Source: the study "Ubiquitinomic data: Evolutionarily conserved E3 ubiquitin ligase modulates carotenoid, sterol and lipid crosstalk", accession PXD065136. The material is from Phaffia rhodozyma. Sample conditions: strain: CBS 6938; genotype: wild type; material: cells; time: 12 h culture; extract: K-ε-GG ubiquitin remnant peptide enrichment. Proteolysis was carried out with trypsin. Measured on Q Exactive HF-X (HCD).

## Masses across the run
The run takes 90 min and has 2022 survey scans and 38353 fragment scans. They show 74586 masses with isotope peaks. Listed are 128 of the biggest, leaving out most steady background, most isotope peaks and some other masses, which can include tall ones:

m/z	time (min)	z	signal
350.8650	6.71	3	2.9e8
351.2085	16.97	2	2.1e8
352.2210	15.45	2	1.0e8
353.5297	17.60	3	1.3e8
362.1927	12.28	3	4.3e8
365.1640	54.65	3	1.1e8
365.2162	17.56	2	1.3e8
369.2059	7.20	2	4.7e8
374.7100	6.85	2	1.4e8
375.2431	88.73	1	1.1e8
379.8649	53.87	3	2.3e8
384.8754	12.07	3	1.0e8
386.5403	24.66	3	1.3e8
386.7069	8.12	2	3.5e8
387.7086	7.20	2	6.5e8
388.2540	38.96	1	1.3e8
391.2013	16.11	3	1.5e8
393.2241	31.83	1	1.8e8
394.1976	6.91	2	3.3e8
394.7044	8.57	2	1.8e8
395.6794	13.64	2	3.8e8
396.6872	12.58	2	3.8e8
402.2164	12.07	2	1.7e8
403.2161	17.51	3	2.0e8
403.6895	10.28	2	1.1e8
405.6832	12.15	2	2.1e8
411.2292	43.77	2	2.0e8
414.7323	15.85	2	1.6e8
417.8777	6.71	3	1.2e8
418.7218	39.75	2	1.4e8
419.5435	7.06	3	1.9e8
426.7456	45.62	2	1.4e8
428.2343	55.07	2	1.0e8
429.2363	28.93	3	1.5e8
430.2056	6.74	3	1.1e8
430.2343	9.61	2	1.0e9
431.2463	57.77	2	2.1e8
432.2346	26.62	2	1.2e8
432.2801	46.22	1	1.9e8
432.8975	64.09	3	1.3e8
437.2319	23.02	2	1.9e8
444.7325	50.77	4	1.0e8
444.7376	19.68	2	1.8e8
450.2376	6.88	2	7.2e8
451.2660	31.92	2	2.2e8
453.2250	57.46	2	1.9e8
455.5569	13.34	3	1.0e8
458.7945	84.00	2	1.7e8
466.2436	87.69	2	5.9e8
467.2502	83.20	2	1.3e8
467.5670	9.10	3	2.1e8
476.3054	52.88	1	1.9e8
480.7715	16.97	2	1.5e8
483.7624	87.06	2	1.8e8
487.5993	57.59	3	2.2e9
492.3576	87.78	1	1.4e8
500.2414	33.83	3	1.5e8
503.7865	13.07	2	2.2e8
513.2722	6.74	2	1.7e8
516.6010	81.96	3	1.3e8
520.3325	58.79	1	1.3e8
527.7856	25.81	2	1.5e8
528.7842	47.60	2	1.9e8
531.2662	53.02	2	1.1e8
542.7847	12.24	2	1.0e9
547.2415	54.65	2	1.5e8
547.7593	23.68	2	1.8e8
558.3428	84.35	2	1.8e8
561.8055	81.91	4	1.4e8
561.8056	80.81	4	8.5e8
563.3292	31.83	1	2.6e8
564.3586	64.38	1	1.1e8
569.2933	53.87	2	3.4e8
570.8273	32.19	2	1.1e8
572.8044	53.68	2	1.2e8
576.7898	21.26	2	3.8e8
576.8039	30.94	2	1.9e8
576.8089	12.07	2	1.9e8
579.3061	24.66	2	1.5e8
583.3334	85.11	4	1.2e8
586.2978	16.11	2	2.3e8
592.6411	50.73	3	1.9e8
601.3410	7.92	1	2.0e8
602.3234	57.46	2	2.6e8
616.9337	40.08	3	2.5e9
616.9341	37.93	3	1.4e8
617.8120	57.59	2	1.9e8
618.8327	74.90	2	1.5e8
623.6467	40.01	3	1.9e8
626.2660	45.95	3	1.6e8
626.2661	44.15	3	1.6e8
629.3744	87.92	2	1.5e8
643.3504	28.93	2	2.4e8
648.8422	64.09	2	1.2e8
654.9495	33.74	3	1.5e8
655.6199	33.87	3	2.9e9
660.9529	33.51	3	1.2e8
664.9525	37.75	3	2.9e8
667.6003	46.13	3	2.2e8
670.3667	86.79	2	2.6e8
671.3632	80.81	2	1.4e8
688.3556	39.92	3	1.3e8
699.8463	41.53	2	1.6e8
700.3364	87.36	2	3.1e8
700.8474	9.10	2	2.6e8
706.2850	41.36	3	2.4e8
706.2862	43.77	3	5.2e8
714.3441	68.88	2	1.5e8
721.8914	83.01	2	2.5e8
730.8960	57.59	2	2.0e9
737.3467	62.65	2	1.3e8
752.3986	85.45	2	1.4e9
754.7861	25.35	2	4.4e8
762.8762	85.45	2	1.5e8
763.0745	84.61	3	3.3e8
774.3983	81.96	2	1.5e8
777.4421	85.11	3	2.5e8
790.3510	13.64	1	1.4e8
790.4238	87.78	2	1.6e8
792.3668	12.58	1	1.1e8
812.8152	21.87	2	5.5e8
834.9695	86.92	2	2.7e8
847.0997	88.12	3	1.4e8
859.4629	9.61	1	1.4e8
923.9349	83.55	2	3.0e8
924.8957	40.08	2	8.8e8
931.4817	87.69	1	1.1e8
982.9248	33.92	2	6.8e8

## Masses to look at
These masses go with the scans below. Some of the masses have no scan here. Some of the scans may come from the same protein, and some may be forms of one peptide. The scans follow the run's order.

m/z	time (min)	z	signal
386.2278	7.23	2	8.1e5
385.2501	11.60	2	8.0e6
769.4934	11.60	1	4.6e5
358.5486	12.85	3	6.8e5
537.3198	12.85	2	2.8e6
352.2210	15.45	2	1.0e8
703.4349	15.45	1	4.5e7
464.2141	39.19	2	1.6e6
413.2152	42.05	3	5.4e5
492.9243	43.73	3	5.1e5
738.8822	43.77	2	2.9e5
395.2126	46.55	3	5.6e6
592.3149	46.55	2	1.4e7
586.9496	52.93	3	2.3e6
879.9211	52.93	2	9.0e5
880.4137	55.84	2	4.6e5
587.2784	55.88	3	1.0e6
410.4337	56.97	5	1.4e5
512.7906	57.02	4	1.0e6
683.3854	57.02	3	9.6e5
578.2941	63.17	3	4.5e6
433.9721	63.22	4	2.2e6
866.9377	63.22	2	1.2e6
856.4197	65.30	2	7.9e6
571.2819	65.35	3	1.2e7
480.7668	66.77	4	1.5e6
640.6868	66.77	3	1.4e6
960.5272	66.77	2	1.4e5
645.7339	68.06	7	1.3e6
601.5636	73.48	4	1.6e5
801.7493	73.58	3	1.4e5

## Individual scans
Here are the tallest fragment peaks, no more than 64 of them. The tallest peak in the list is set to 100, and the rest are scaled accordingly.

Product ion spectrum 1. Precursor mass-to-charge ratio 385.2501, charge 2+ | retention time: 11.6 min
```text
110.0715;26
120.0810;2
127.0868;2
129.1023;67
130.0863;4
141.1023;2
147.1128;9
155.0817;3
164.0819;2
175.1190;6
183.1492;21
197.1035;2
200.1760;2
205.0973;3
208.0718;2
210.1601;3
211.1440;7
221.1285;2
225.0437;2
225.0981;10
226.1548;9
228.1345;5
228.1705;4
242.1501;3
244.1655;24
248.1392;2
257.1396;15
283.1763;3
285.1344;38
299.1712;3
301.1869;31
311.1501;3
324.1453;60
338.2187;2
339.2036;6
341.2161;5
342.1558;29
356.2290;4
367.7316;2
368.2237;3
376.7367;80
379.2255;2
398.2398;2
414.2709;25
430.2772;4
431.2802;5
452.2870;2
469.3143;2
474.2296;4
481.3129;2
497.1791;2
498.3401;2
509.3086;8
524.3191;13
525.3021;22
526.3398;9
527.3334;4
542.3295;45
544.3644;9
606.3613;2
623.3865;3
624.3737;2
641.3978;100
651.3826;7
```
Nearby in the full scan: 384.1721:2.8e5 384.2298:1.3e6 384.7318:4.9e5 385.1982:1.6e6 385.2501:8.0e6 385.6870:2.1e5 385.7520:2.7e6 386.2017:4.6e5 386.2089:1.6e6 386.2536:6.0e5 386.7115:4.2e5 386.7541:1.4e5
Peak labels:
147.1128,y1 +K
244.1655,y2 +P
301.1869,y3 +G
414.2709,y4 +L
542.3295,y5 +Q
641.3978,y6 +V
228.1705,b2 +KV
356.2290,b3 +Q
469.3143,b4 +L
526.3398,b5 +G
623.3865,b6 +P
129.1023,y1-H2O
130.0863,y1-NH3
283.1763,y3-H2O
525.3021,y5-NH3
624.3737,y6-NH3
210.1601,b2-H2O
211.1440,b2-NH3
338.2187,b3-H2O
339.2036,b3-NH3
452.2870,b4-NH3
226.1548,b4-H2O++
509.3086,b5-NH3
606.3613,b6-NH3
200.1760,a2
498.3401,a5
376.7367,parent-NH3++
127.0868,internal GP-CO
155.0817,internal GP
228.1345,internal VQ
242.1501,internal QL
299.1712,internal QLG
341.2161,internal VQL
398.2398,internal VQLG
Sequence: KVQLGPK
Confidence: 0.99
Other candidates: -
From: 40S ribosomal protein S4 (A0A0F7SUM4, Phaffia rhodozyma)

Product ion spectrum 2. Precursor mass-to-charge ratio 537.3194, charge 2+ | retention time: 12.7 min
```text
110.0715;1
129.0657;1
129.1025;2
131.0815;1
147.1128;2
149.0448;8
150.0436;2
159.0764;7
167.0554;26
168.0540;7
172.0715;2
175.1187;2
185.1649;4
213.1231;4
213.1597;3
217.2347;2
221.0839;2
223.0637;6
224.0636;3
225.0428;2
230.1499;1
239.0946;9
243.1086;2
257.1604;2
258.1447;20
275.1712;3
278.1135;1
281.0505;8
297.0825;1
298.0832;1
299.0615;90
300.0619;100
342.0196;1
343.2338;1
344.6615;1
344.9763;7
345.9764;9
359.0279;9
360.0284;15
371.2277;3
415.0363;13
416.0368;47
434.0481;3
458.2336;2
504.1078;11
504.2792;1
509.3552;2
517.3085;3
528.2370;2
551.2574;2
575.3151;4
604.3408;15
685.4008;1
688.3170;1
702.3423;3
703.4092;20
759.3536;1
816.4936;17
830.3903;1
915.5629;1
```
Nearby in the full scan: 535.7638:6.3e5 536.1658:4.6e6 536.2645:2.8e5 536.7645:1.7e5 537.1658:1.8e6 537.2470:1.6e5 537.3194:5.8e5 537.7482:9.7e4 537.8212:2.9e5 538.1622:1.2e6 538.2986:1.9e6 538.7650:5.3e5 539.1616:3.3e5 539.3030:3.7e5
Peak labels:
147.1128,y1 +K
275.1712,y2 +Q
517.3085,y3 +K[GG]
604.3408,y4 +S
703.4092,y5 +V
816.4936,y6 +I
915.5629,y7 +V
159.0764,b2 +TG
258.1447,b3 +V
371.2277,b4 +I
129.1025,y1-H2O
257.1604,y2-H2O
685.4008,y5-H2O
131.0815,a2
230.1499,a3
343.2338,a4
Sequence: TGVIVSK[GG]QK
Confidence: 0.99
Other candidates: -
From: 40S ribosomal protein S4 (A0A0F7SUM4, Phaffia rhodozyma)

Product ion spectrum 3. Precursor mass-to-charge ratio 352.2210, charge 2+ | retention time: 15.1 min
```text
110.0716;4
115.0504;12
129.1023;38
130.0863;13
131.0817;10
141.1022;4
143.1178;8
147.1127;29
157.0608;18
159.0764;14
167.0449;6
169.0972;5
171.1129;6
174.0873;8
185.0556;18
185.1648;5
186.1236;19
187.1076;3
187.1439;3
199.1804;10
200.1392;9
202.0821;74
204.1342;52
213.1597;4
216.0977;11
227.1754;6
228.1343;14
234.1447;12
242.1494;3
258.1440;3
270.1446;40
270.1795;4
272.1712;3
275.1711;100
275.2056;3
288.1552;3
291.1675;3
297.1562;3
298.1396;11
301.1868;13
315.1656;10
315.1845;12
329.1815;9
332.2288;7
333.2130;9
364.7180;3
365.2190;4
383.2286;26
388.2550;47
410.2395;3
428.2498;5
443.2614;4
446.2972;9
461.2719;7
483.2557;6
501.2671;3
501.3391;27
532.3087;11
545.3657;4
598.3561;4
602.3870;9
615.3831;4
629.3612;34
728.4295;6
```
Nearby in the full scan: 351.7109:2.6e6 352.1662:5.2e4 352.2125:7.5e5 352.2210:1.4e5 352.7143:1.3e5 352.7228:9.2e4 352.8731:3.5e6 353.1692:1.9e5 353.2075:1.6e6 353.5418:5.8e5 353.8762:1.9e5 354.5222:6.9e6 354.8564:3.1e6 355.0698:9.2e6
Compared with scan 2, the neutral mass is about 370.20 Da lighter. Shared peaks include scan 2's b2, b3 and y1. Shifted by that mass: scan 2's y4 to 234.1447 (y2 here), y5 to 333.2130 (y3 here), y6 to 446.2972 (y4 here), y7 to 545.3657 (y5 here).
Peak labels:
147.1127,y1 +K
234.1447,y2 +S
333.2130,y3 +V
446.2972,y4 +I
545.3657,y5 +V
602.3870,y6 +G
159.0764,b2 +TG
258.1440,b3 +V
129.1023,y1-H2O
130.0863,y1-NH3
131.0817,a2
Sequence: TGVIVSK
Confidence: 0.90
Other candidates: -
From: 40S ribosomal protein S4 (A0A0F7SUM4, Phaffia rhodozyma)

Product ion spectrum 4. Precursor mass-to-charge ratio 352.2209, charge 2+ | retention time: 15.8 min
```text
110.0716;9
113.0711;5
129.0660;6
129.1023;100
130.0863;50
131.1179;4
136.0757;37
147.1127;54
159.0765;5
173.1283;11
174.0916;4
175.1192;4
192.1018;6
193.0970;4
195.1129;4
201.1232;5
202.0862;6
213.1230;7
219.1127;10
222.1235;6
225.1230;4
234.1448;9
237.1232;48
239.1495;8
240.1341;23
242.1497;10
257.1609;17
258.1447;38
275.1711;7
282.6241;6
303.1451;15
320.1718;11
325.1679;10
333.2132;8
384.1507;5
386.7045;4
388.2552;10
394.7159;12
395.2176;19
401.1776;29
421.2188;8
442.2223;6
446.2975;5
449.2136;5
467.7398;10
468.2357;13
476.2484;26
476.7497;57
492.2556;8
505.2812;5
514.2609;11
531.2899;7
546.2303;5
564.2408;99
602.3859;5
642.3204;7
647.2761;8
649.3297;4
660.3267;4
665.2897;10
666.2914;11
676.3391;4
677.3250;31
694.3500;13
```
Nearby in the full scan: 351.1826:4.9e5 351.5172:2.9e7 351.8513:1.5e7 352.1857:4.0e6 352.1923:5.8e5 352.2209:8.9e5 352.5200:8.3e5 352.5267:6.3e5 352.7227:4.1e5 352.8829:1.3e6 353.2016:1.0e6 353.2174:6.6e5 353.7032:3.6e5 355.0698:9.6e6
Same precursor as scan 3. Shared peaks include scan 3's b2, b3, y1, y2, y3, y4 and y6.
Peak labels:
147.1127,y1 +K
234.1448,y2 +S
333.2132,y3 +V
446.2975,y4 +I
602.3859,y6 +GV
159.0765,b2 +TG
258.1447,b3 +V
129.1023,y1-H2O
130.0863,y1-NH3
240.1341,b3-H2O
Sequence: TGVIVSK
Confidence: 0.90
Other candidates: -
From: 40S ribosomal protein S4 (A0A0F7SUM4, Phaffia rhodozyma)

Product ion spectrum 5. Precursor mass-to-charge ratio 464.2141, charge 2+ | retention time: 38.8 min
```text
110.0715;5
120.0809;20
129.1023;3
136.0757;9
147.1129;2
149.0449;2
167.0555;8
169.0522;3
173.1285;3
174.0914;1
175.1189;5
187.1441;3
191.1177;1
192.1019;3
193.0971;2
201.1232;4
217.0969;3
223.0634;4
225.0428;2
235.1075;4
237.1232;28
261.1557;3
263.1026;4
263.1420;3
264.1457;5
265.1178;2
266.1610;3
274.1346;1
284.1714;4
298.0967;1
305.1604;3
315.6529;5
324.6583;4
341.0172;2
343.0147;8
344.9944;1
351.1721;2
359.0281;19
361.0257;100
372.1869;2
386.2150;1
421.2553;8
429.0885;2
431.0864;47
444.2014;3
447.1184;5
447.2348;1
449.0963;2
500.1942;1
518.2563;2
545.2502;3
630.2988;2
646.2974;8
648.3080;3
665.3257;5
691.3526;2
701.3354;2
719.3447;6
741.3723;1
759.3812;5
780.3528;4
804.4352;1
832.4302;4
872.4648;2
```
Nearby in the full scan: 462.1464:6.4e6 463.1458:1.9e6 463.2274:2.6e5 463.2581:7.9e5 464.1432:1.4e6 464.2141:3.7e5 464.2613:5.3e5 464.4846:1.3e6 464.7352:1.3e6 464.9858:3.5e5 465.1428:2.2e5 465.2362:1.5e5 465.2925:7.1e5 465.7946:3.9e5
Peak labels:
147.1129,y1 +K
261.1557,y2 +N
518.2563,y4 +EQ
665.3257,y5 +F
780.3528,y6 +D
263.1026,b2 +FD
129.1023,y1-H2O
372.1869,y3-NH3
235.1075,a2
120.0809,imm. F
Sequence: FDFEQNK
Confidence: 0.90
Other candidates: -
From: 40S ribosomal protein S4 (A0A0F7SUM4, Phaffia rhodozyma)
Probably co-isolated: TYPPHTNTALLTTC[Carbamidomethyl]HK [z=4] - b2 265.1178, y2 284.1714, y3 444.2014, y4 545.2502, y5 646.2974, y6 759.3812, y7 872.4648

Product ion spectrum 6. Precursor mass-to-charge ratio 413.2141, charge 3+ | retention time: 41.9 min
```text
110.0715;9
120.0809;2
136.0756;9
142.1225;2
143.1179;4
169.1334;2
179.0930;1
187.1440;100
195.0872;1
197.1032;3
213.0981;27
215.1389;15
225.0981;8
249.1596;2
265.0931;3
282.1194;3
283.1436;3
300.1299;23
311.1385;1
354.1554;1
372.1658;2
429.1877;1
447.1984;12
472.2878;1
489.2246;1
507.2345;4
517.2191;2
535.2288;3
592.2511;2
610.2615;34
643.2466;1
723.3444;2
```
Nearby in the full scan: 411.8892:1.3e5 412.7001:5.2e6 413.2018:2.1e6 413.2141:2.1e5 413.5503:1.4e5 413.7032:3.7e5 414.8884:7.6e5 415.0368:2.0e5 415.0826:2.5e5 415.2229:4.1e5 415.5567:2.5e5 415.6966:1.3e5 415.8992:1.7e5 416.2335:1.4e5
Peak labels:
643.2466,b6
110.0715,imm. H
120.0809,imm. F
Sequence: HEGGFDIVHVK
Confidence: 0.60
Other candidates: -
From: 40S ribosomal protein S4 (A0A0F7SUM4, Phaffia rhodozyma), if the peptide is right

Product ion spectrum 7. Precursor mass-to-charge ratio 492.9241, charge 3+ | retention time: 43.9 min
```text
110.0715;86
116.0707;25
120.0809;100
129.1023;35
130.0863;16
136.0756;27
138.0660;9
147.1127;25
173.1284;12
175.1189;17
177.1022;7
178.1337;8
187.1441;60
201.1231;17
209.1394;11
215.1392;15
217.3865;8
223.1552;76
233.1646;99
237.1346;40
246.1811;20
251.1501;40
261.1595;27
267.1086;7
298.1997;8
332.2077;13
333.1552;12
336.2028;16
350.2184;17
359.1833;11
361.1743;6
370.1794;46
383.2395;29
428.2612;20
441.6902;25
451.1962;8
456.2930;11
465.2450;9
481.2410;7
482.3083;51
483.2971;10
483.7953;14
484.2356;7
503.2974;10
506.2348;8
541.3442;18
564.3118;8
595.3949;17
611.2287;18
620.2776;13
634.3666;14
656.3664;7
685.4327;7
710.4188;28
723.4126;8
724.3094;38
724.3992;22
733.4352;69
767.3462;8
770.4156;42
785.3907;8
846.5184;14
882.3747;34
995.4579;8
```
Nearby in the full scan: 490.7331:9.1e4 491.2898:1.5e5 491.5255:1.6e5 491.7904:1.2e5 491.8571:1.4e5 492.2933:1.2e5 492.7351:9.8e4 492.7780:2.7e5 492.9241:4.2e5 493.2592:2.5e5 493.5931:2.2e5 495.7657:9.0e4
Peak labels:
147.1127,y1 +K
246.1811,y2 +V
383.2395,y3 +H
482.3083,y4 +V
595.3949,y5 +I
298.1997,y5++
710.4188,y6 +D
506.2348,b4
620.2776,b6 +GG
767.3462,b7 +F
882.3747,b8 +D
441.6902,b8++
995.4579,b9 +I
129.1023,y1-H2O
130.0863,y1-NH3
359.1833,b3-H2O
336.2028,internal VHV
465.2450,internal DIVH
110.0715,imm. H
120.0809,imm. F
Sequence: [Gln->pyro-Glu]-QKHEGGFDIVHVK
Confidence: 0.99
Other candidates: -
From: 40S ribosomal protein S4 (A0A0F7SUM4, Phaffia rhodozyma)
Probably co-isolated: HIVFLAQR [z=2] - y1 175.1189, b2 251.1501, b3 350.2184, y5 634.3666, y6 733.4352, y7 846.5184

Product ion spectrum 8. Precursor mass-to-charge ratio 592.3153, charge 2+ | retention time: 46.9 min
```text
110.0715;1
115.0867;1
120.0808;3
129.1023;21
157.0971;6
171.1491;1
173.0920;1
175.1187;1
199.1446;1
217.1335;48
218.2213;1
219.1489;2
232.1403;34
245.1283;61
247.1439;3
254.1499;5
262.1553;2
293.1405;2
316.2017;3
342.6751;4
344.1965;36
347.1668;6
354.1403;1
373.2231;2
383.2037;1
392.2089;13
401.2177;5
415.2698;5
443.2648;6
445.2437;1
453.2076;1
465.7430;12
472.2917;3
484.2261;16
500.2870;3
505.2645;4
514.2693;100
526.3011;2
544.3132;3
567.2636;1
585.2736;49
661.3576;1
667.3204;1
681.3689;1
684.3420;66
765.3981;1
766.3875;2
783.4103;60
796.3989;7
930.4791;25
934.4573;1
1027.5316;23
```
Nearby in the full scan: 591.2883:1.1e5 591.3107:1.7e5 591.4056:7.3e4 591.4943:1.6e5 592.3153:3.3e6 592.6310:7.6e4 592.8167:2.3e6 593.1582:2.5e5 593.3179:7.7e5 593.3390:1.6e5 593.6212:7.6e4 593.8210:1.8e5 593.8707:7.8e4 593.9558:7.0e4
Peak labels:
175.1187,y1 +R
232.1403,y2 +G
347.1668,y3 +D
484.2261,y4 +H
585.2736,y5 +T
293.1405,y5++
684.3420,y6 +V
342.6751,y6++
783.4103,y7 +V
392.2089,y7++
930.4791,y8 +F
465.7430,y8++
1027.5316,y9 +P
514.2693,y9++
157.0971,b2 +GV
254.1499,b3 +P
401.2177,b4 +F
500.2870,b5 +V
567.2636,y5-H2O
667.3204,y6-NH3
765.3981,y7-H2O
766.3875,y7-NH3
383.2037,b4-H2O
129.1023,a2
373.2231,a4
472.2917,a5
171.1491,internal VV-CO
199.1446,internal VV
217.1335,internal PF-CO
219.1489,internal FV-CO
245.1283,internal PF
247.1439,internal FV
344.1965,internal VPF
354.1403,internal THD
443.2648,internal VPFV
453.2076,internal VTHD
544.3132,internal PFVVT
681.3689,internal PFVVTH
110.0715,imm. H
120.0808,imm. F
Sequence: GVPFVVTHDGR
Confidence: 0.99
Other candidates: -
From: 40S ribosomal protein S4 (A0A0F7SUM4, Phaffia rhodozyma)

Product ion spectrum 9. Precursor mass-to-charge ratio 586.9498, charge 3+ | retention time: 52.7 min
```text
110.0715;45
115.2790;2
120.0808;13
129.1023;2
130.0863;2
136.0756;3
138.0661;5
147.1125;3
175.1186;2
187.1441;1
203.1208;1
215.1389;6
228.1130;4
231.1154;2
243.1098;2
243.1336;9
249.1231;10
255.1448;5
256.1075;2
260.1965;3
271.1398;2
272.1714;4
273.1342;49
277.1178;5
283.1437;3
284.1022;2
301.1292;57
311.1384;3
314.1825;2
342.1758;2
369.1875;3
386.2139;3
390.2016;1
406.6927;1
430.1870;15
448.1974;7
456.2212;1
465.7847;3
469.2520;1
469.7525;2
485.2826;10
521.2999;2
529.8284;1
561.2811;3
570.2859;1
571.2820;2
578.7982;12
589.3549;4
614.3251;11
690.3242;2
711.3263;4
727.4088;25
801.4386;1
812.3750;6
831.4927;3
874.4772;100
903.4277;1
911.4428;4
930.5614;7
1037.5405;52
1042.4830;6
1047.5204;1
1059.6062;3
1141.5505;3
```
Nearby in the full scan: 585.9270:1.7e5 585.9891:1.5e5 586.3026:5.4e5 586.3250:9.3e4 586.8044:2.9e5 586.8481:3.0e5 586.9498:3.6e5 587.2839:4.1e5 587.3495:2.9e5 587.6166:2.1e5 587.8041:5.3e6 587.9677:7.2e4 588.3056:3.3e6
Peak labels:
175.1186,y1 +R
711.3263,y7
812.3750,y8 +T
406.6927,y8++
911.4428,y9 +V
456.2212,y9++
1042.4830,y10 +M
1141.5505,y11 +V
571.2820,y11++
277.1178,b2 +FE
249.1231,a2
110.0715,imm. H
120.0808,imm. F
Sequence: FEAGNVVMVTGGHNNGR
Confidence: 0.90
Other candidates: -
From: 40S ribosomal protein S4 (A0A0F7SUM4, Phaffia rhodozyma)
Probably co-isolated: HYFIEVNPR [z=2] - y2 272.1714, b2 301.1292, y3 386.2139, b3 448.1974, y4 485.2826, b4 561.2811, y5 614.3251, b5 690.3242, y6 727.4088, y7 874.4772, y8 1037.5405

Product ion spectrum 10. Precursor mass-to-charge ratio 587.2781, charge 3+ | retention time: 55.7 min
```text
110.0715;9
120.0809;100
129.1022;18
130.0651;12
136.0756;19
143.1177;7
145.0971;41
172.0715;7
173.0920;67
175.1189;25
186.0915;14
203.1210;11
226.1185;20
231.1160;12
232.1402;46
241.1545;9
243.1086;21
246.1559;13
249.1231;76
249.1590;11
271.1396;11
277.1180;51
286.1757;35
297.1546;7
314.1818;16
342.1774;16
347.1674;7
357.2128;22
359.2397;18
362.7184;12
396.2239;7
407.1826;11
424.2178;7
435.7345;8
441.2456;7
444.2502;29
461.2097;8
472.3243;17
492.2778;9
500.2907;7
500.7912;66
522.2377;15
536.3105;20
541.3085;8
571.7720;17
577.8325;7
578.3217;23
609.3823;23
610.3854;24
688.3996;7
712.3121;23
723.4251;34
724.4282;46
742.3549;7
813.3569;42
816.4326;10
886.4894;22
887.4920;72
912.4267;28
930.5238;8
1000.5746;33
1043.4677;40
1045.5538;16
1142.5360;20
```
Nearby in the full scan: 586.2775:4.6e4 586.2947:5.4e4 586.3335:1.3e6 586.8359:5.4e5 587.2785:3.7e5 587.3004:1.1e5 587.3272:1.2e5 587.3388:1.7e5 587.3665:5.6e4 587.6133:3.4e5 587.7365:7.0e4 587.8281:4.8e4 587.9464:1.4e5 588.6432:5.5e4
Against scan 9, this peptide measures about 0.98 Da heavier. Shared peaks include that scan's b2 and y1. Shifted by that mass, divided by the ion's charge: that scan's y7 to 712.3121, y8 to 813.3569, y8++ to 407.1826, y9 to 912.4267, y10 to 1043.4677.
Peak labels:
175.1189,y1 +R
232.1402,y2 +G
347.1674,y3 +N[Deamidated]
461.2097,y4 +N
712.3121,y7 +GGH
813.3569,y8 +T
407.1826,y8++
912.4267,y9 +V
1043.4677,y10 +M
522.2377,y10++
1142.5360,y11 +V
571.7720,y11++
742.3549,y15++
277.1180,b2 +FE
249.1231,a2
243.1086,internal AGN
271.1396,internal GNV
342.1774,internal AGNV
110.0715,imm. H
120.0809,imm. F
Sequence: FEAGNVVMVTGGHNN[Deamidated]GR
Confidence: 0.99
Other candidates: -
From: 40S ribosomal protein S4 (A0A0F7SUM4, Phaffia rhodozyma)

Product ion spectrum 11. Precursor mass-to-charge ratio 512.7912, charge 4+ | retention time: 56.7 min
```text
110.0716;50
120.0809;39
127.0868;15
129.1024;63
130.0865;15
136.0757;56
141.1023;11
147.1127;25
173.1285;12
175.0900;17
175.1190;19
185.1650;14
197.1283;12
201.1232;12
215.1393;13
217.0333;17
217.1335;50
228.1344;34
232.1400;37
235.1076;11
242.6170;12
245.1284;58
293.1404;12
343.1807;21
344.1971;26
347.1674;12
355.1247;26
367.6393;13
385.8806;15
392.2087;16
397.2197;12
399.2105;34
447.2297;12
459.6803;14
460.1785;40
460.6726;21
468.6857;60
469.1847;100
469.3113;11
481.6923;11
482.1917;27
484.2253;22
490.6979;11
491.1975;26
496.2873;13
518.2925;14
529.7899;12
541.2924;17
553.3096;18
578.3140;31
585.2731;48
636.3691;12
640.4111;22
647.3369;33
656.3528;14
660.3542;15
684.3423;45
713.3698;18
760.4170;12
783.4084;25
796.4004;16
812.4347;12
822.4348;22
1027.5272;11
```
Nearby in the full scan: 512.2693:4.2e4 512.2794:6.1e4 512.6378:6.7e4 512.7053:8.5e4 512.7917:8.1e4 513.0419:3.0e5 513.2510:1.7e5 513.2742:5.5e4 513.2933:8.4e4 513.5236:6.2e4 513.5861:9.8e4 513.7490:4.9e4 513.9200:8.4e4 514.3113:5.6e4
Against scan 8, the neutral mass is about 864.52 Da heavier. Shared peaks include that scan's y3, y4, y5, y5++, y6, y7, y7++ and y9.
Peak labels:
175.1190,y1 +R
232.1400,y2 +G
347.1674,y3 +D
484.2253,y4 +H
242.6170,y4++
585.2731,y5 +T
293.1404,y5++
684.3423,y6 +V
783.4084,y7 +V
392.2087,y7++
1027.5272,y9 +PF
343.1807,y9+++
469.3113,b4
344.1971,internal VPF
397.2197,internal GPK[GG]
496.2873,internal PK[GG]GV
110.0716,imm. H
120.0809,imm. F
Sequence: KVQLGPK[GG]GVPFVVTHDGR
Confidence: 0.95
Other candidates: -
From: 40S ribosomal protein S4 (A0A0F7SUM4, Phaffia rhodozyma)

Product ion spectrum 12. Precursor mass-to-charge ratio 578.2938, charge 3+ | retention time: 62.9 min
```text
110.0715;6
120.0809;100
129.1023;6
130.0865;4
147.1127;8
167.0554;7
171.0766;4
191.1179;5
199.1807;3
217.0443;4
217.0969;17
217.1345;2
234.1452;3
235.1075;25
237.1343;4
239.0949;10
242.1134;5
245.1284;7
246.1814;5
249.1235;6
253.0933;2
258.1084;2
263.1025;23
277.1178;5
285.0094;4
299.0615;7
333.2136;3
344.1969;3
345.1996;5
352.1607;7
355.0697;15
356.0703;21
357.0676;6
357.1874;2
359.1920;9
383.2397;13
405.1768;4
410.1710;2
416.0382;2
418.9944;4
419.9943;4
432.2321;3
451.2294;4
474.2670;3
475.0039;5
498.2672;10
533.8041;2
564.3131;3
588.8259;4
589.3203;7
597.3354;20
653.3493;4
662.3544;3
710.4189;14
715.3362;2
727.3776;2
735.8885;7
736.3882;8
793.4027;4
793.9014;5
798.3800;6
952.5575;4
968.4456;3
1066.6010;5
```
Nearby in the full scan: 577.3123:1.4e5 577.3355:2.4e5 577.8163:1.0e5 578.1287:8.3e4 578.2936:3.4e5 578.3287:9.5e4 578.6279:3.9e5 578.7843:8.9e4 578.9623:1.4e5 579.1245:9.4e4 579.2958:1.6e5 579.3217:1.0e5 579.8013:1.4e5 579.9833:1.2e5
Against scan 5, this peptide measures about 805.45 Da heavier. The peaks in common include scan 5's b2 and y1. Moved by the same mass: scan 5's y2 to 1066.6010 (y8 here).
Peak labels:
147.1127,y1 +K
246.1814,y2 +V
383.2397,y3 +H
498.2672,y4 +D
597.3354,y5 +V
710.4189,y6 +I
952.5575,y7 +K[GG]
1066.6010,y8 +N
533.8041,y8++
662.3544,y10++ +EQ
735.8885,y11++ +F
793.4027,y12++ +D
263.1025,b2 +FD
410.1710,b3 +F
129.1023,y1-H2O
130.0865,y1-NH3
588.8259,y9-H2O++
589.3203,y9-NH3++
653.3493,y10-H2O++
727.3776,y11-NH3++
235.1075,a2
237.1343,internal HV
249.1235,internal FE-CO
253.0933,internal DH
258.1084,internal EQ
277.1178,internal FE
352.1607,internal VDH
357.1874,internal NK[GG]
405.1768,internal FEQ
451.2294,internal VDHV
110.0715,imm. H
120.0809,imm. F
736.3882,y11++ M+1
793.9014,y12++ M+1
Sequence: FDFEQNK[GG]IVDHVK
Confidence: 0.99
Other candidates: -
From: 40S ribosomal protein S4 (A0A0F7SUM4, Phaffia rhodozyma)

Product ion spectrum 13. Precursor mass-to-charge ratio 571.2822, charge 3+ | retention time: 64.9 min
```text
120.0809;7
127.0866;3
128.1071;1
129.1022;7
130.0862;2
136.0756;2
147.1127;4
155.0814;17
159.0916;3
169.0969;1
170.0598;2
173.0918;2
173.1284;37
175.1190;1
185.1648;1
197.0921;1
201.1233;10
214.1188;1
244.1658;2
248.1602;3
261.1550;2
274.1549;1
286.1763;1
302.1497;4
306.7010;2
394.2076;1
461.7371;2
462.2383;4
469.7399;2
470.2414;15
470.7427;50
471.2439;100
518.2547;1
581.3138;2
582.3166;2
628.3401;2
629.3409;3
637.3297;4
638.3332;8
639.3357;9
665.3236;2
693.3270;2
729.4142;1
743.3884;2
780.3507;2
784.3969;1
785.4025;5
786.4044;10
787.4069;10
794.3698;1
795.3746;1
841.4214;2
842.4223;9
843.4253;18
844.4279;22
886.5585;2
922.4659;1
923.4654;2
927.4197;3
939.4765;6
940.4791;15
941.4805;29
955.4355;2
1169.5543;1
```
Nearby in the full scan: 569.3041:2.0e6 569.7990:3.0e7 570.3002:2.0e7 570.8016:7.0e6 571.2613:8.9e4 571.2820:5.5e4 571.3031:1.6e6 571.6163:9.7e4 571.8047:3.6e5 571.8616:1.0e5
Compared with scan 5, the neutral mass is about 784.41 Da heavier. Recurring here: scan 5's y1, y2, y4, y5 and y6.
Peak labels:
147.1127,y1 +K
261.1550,y2 +N
518.2547,y4 +EQ
665.3236,y5 +F
780.3507,y6 +D
927.4197,y7 +F
1169.5543,y8 +K[GG]
214.1188,b2 +VN
129.1022,y1-H2O
130.0862,y1-NH3
197.0921,b2-NH3
120.0809,imm. F
Sequence: VNDTIK[GG]FDFEQNK
Confidence: 0.90
Other candidates: -
From: 40S ribosomal protein S4 (A0A0F7SUM4, Phaffia rhodozyma)

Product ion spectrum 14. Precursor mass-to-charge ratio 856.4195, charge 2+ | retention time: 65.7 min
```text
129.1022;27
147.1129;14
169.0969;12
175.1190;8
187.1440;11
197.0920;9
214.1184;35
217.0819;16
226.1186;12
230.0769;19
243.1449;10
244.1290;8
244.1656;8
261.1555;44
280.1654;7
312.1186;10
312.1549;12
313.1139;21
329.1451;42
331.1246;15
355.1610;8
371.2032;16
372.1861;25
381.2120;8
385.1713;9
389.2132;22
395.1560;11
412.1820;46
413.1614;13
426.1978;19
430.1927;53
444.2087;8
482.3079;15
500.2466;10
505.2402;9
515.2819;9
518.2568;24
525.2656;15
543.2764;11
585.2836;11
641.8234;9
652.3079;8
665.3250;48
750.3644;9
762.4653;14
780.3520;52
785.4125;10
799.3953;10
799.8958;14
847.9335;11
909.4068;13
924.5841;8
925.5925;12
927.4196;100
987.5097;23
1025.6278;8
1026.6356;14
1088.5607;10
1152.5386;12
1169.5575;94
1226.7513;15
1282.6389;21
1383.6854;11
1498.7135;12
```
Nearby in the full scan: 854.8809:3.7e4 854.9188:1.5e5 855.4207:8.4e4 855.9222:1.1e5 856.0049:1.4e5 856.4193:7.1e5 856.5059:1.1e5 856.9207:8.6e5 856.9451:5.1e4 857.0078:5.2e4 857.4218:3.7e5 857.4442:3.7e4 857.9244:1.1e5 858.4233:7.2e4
Same neutral mass as scan 13, in a different charge state. The peaks in common include scan 13's b2, y1, y2, y4, y5, y6, y7 and y8.
Peak labels:
147.1129,y1 +K
261.1555,y2 +N
389.2132,y3 +Q
518.2568,y4 +E
665.3250,y5 +F
780.3520,y6 +D
927.4196,y7 +F
1169.5575,y8 +K[GG]
585.2836,y8++
1282.6389,y9 +I
641.8234,y9++
1383.6854,y10 +T
1498.7135,y11 +D
214.1184,b2 +VN
329.1451,b3 +D
430.1927,b4 +T
543.2764,b5 +I
785.4125,b6 +K[GG]
129.1022,y1-H2O
243.1449,y2-H2O
244.1290,y2-NH3
371.2032,y3-H2O
372.1861,y3-NH3
500.2466,y4-H2O
909.4068,y7-H2O
1152.5386,y8-NH3
197.0920,b2-NH3
312.1186,b3-NH3
412.1820,b4-H2O
413.1614,b4-NH3
525.2656,b5-H2O
515.2819,a5
217.0819,internal DT
230.0769,internal ND
313.1139,internal NDT-H2O
331.1246,internal NDT
444.2087,internal NDTI
505.2402,internal K[GG]FD
652.3079,internal K[GG]FDF
Sequence: VNDTIK[GG]FDFEQNK
Confidence: 0.99
Other candidates: -
From: 40S ribosomal protein S4 (A0A0F7SUM4, Phaffia rhodozyma)

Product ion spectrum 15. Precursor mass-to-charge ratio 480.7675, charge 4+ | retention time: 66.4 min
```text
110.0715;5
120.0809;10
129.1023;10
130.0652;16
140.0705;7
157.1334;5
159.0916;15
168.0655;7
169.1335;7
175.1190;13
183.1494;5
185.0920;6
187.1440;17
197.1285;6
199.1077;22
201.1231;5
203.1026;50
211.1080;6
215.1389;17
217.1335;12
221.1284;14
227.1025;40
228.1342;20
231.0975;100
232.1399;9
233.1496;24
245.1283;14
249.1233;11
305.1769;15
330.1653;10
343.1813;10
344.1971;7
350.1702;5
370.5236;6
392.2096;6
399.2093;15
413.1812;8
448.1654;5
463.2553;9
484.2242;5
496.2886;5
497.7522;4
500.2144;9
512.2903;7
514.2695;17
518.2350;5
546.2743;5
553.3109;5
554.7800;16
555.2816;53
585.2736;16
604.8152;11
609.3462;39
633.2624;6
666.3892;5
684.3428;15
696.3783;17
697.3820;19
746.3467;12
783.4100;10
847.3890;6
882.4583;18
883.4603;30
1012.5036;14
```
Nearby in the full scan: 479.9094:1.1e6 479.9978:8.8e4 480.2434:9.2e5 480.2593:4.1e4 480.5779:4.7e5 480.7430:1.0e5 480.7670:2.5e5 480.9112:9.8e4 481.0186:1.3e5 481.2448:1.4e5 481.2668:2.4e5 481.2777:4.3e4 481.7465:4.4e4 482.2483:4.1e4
Compared with scan 11, this peptide measures about 128.09 Da lighter. The peaks in common include that scan's y1, y2, y4, y5, y6, y7, y7++ and y9+++.
Peak labels:
175.1190,y1 +R
232.1399,y2 +G
484.2242,y4 +HD
585.2736,y5 +T
684.3428,y6 +V
783.4100,y7 +V
392.2096,y7++
514.2695,y9++ +PF
343.1813,y9+++
228.1342,b2 +VQ
211.1080,b2-NH3
344.1971,internal VPF
496.2886,internal PK[GG]GV
110.0715,imm. H
120.0809,imm. F
Sequence: VQLGPK[GG]GVPFVVTHDGR
Confidence: 0.99
Other candidates: -
From: 40S ribosomal protein S4 (A0A0F7SUM4, Phaffia rhodozyma)
Probably co-isolated: TEVPEWSPLSHR [z=3] - b2 231.0975, b3 330.1653, y3 399.2093, y4 512.2903, y5 609.3462, y6 696.3783, y7 882.4583

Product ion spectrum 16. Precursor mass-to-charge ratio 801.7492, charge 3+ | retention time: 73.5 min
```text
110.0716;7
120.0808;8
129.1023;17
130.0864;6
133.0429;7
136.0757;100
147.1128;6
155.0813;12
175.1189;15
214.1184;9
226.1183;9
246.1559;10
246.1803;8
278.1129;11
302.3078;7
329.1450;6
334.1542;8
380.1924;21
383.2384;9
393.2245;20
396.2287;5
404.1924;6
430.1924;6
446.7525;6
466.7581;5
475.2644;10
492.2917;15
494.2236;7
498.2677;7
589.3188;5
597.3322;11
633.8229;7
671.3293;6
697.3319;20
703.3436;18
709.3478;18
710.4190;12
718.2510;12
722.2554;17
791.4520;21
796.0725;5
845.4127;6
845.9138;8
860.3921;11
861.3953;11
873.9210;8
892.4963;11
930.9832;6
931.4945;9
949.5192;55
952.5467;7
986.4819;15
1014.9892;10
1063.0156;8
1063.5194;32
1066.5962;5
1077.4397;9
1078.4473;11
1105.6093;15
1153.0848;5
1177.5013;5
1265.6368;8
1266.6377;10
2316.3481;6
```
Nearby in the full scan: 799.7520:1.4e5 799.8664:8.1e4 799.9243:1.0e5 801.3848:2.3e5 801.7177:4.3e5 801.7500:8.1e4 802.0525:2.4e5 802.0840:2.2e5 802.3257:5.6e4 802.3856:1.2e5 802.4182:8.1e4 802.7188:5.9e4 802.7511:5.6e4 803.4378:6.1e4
Compared with scan 12, this peptide measures about 670.37 Da heavier. Recurring here: that scan's y1, y2, y3, y4, y5, y6, y7 and y8.
Peak labels:
147.1128,y1 +K
246.1803,y2 +V
383.2384,y3 +H
498.2677,y4 +D
597.3322,y5 +V
710.4190,y6 +I
952.5467,y7 +K[GG]
1066.5962,y8 +N
930.9832,y14++
214.1184,b2 +VN
329.1450,b3 +D
430.1924,b4 +T
129.1023,y1-H2O
130.0864,y1-NH3
589.3188,y9-NH3++
1063.5194,b9-NH3
796.0725,parent-NH3+++
110.0716,imm. H
120.0808,imm. F
Sequence: VNDTIKFDFEQNK[GG]IVDHVK
Confidence: 0.95
Other candidates: -
From: 40S ribosomal protein S4 (A0A0F7SUM4, Phaffia rhodozyma)

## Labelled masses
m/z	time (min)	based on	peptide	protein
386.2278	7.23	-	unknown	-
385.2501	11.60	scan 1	KVQLGPK	40S ribosomal protein S4 (A0A0F7SUM4)
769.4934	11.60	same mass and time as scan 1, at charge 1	KVQLGPK	40S ribosomal protein S4 (A0A0F7SUM4)
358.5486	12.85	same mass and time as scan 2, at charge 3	TGVIVSK[GG]QK	40S ribosomal protein S4 (A0A0F7SUM4)
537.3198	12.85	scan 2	TGVIVSK[GG]QK	40S ribosomal protein S4 (A0A0F7SUM4)
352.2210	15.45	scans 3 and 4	TGVIVSK	40S ribosomal protein S4 (A0A0F7SUM4)
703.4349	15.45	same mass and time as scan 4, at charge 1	TGVIVSK	40S ribosomal protein S4 (A0A0F7SUM4)
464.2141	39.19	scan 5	FDFEQNK	40S ribosomal protein S4 (A0A0F7SUM4)
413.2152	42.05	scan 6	HEGGFDIVHVK (uncertain)	40S ribosomal protein S4 (A0A0F7SUM4), if the peptide is right
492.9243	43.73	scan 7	[Gln->pyro-Glu]-QKHEGGFDIVHVK	40S ribosomal protein S4 (A0A0F7SUM4)
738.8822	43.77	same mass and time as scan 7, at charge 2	[Gln->pyro-Glu]-QKHEGGFDIVHVK	40S ribosomal protein S4 (A0A0F7SUM4)
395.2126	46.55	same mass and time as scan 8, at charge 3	GVPFVVTHDGR	40S ribosomal protein S4 (A0A0F7SUM4)
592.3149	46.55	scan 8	GVPFVVTHDGR	40S ribosomal protein S4 (A0A0F7SUM4)
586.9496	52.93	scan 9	FEAGNVVMVTGGHNNGR	40S ribosomal protein S4 (A0A0F7SUM4)
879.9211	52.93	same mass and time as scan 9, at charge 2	FEAGNVVMVTGGHNNGR	40S ribosomal protein S4 (A0A0F7SUM4)
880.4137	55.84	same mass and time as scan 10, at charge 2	FEAGNVVMVTGGHNN[Deamidated]GR	40S ribosomal protein S4 (A0A0F7SUM4)
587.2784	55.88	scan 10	FEAGNVVMVTGGHNN[Deamidated]GR	40S ribosomal protein S4 (A0A0F7SUM4)
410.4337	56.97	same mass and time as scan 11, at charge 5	KVQLGPK[GG]GVPFVVTHDGR	40S ribosomal protein S4 (A0A0F7SUM4)
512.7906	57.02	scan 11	KVQLGPK[GG]GVPFVVTHDGR	40S ribosomal protein S4 (A0A0F7SUM4)
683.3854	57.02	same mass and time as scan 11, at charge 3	KVQLGPK[GG]GVPFVVTHDGR	40S ribosomal protein S4 (A0A0F7SUM4)
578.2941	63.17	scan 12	FDFEQNK[GG]IVDHVK	40S ribosomal protein S4 (A0A0F7SUM4)
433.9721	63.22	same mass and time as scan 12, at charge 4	FDFEQNK[GG]IVDHVK	40S ribosomal protein S4 (A0A0F7SUM4)
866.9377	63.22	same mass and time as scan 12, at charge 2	FDFEQNK[GG]IVDHVK	40S ribosomal protein S4 (A0A0F7SUM4)
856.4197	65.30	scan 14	VNDTIK[GG]FDFEQNK	40S ribosomal protein S4 (A0A0F7SUM4)
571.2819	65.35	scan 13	VNDTIK[GG]FDFEQNK	40S ribosomal protein S4 (A0A0F7SUM4)
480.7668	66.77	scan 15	VQLGPK[GG]GVPFVVTHDGR	40S ribosomal protein S4 (A0A0F7SUM4)
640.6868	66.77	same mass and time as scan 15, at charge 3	VQLGPK[GG]GVPFVVTHDGR	40S ribosomal protein S4 (A0A0F7SUM4)
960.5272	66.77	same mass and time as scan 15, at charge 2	VQLGPK[GG]GVPFVVTHDGR	40S ribosomal protein S4 (A0A0F7SUM4)
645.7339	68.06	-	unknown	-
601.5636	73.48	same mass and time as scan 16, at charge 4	VNDTIKFDFEQNK[GG]IVDHVK	40S ribosomal protein S4 (A0A0F7SUM4)
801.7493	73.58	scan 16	VNDTIKFDFEQNK[GG]IVDHVK	40S ribosomal protein S4 (A0A0F7SUM4)

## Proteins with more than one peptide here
- Scans 1, 2, 3, 4, 5, 7, 8, 9, 10, 11, 12, 13, 14, 15 and 16: 12 peptides of 40S ribosomal protein S4 (A0A0F7SUM4, Phaffia rhodozyma). These scans cover residues 128-145 and 156-211 of its 261 residues. Scan 6 may belong here too.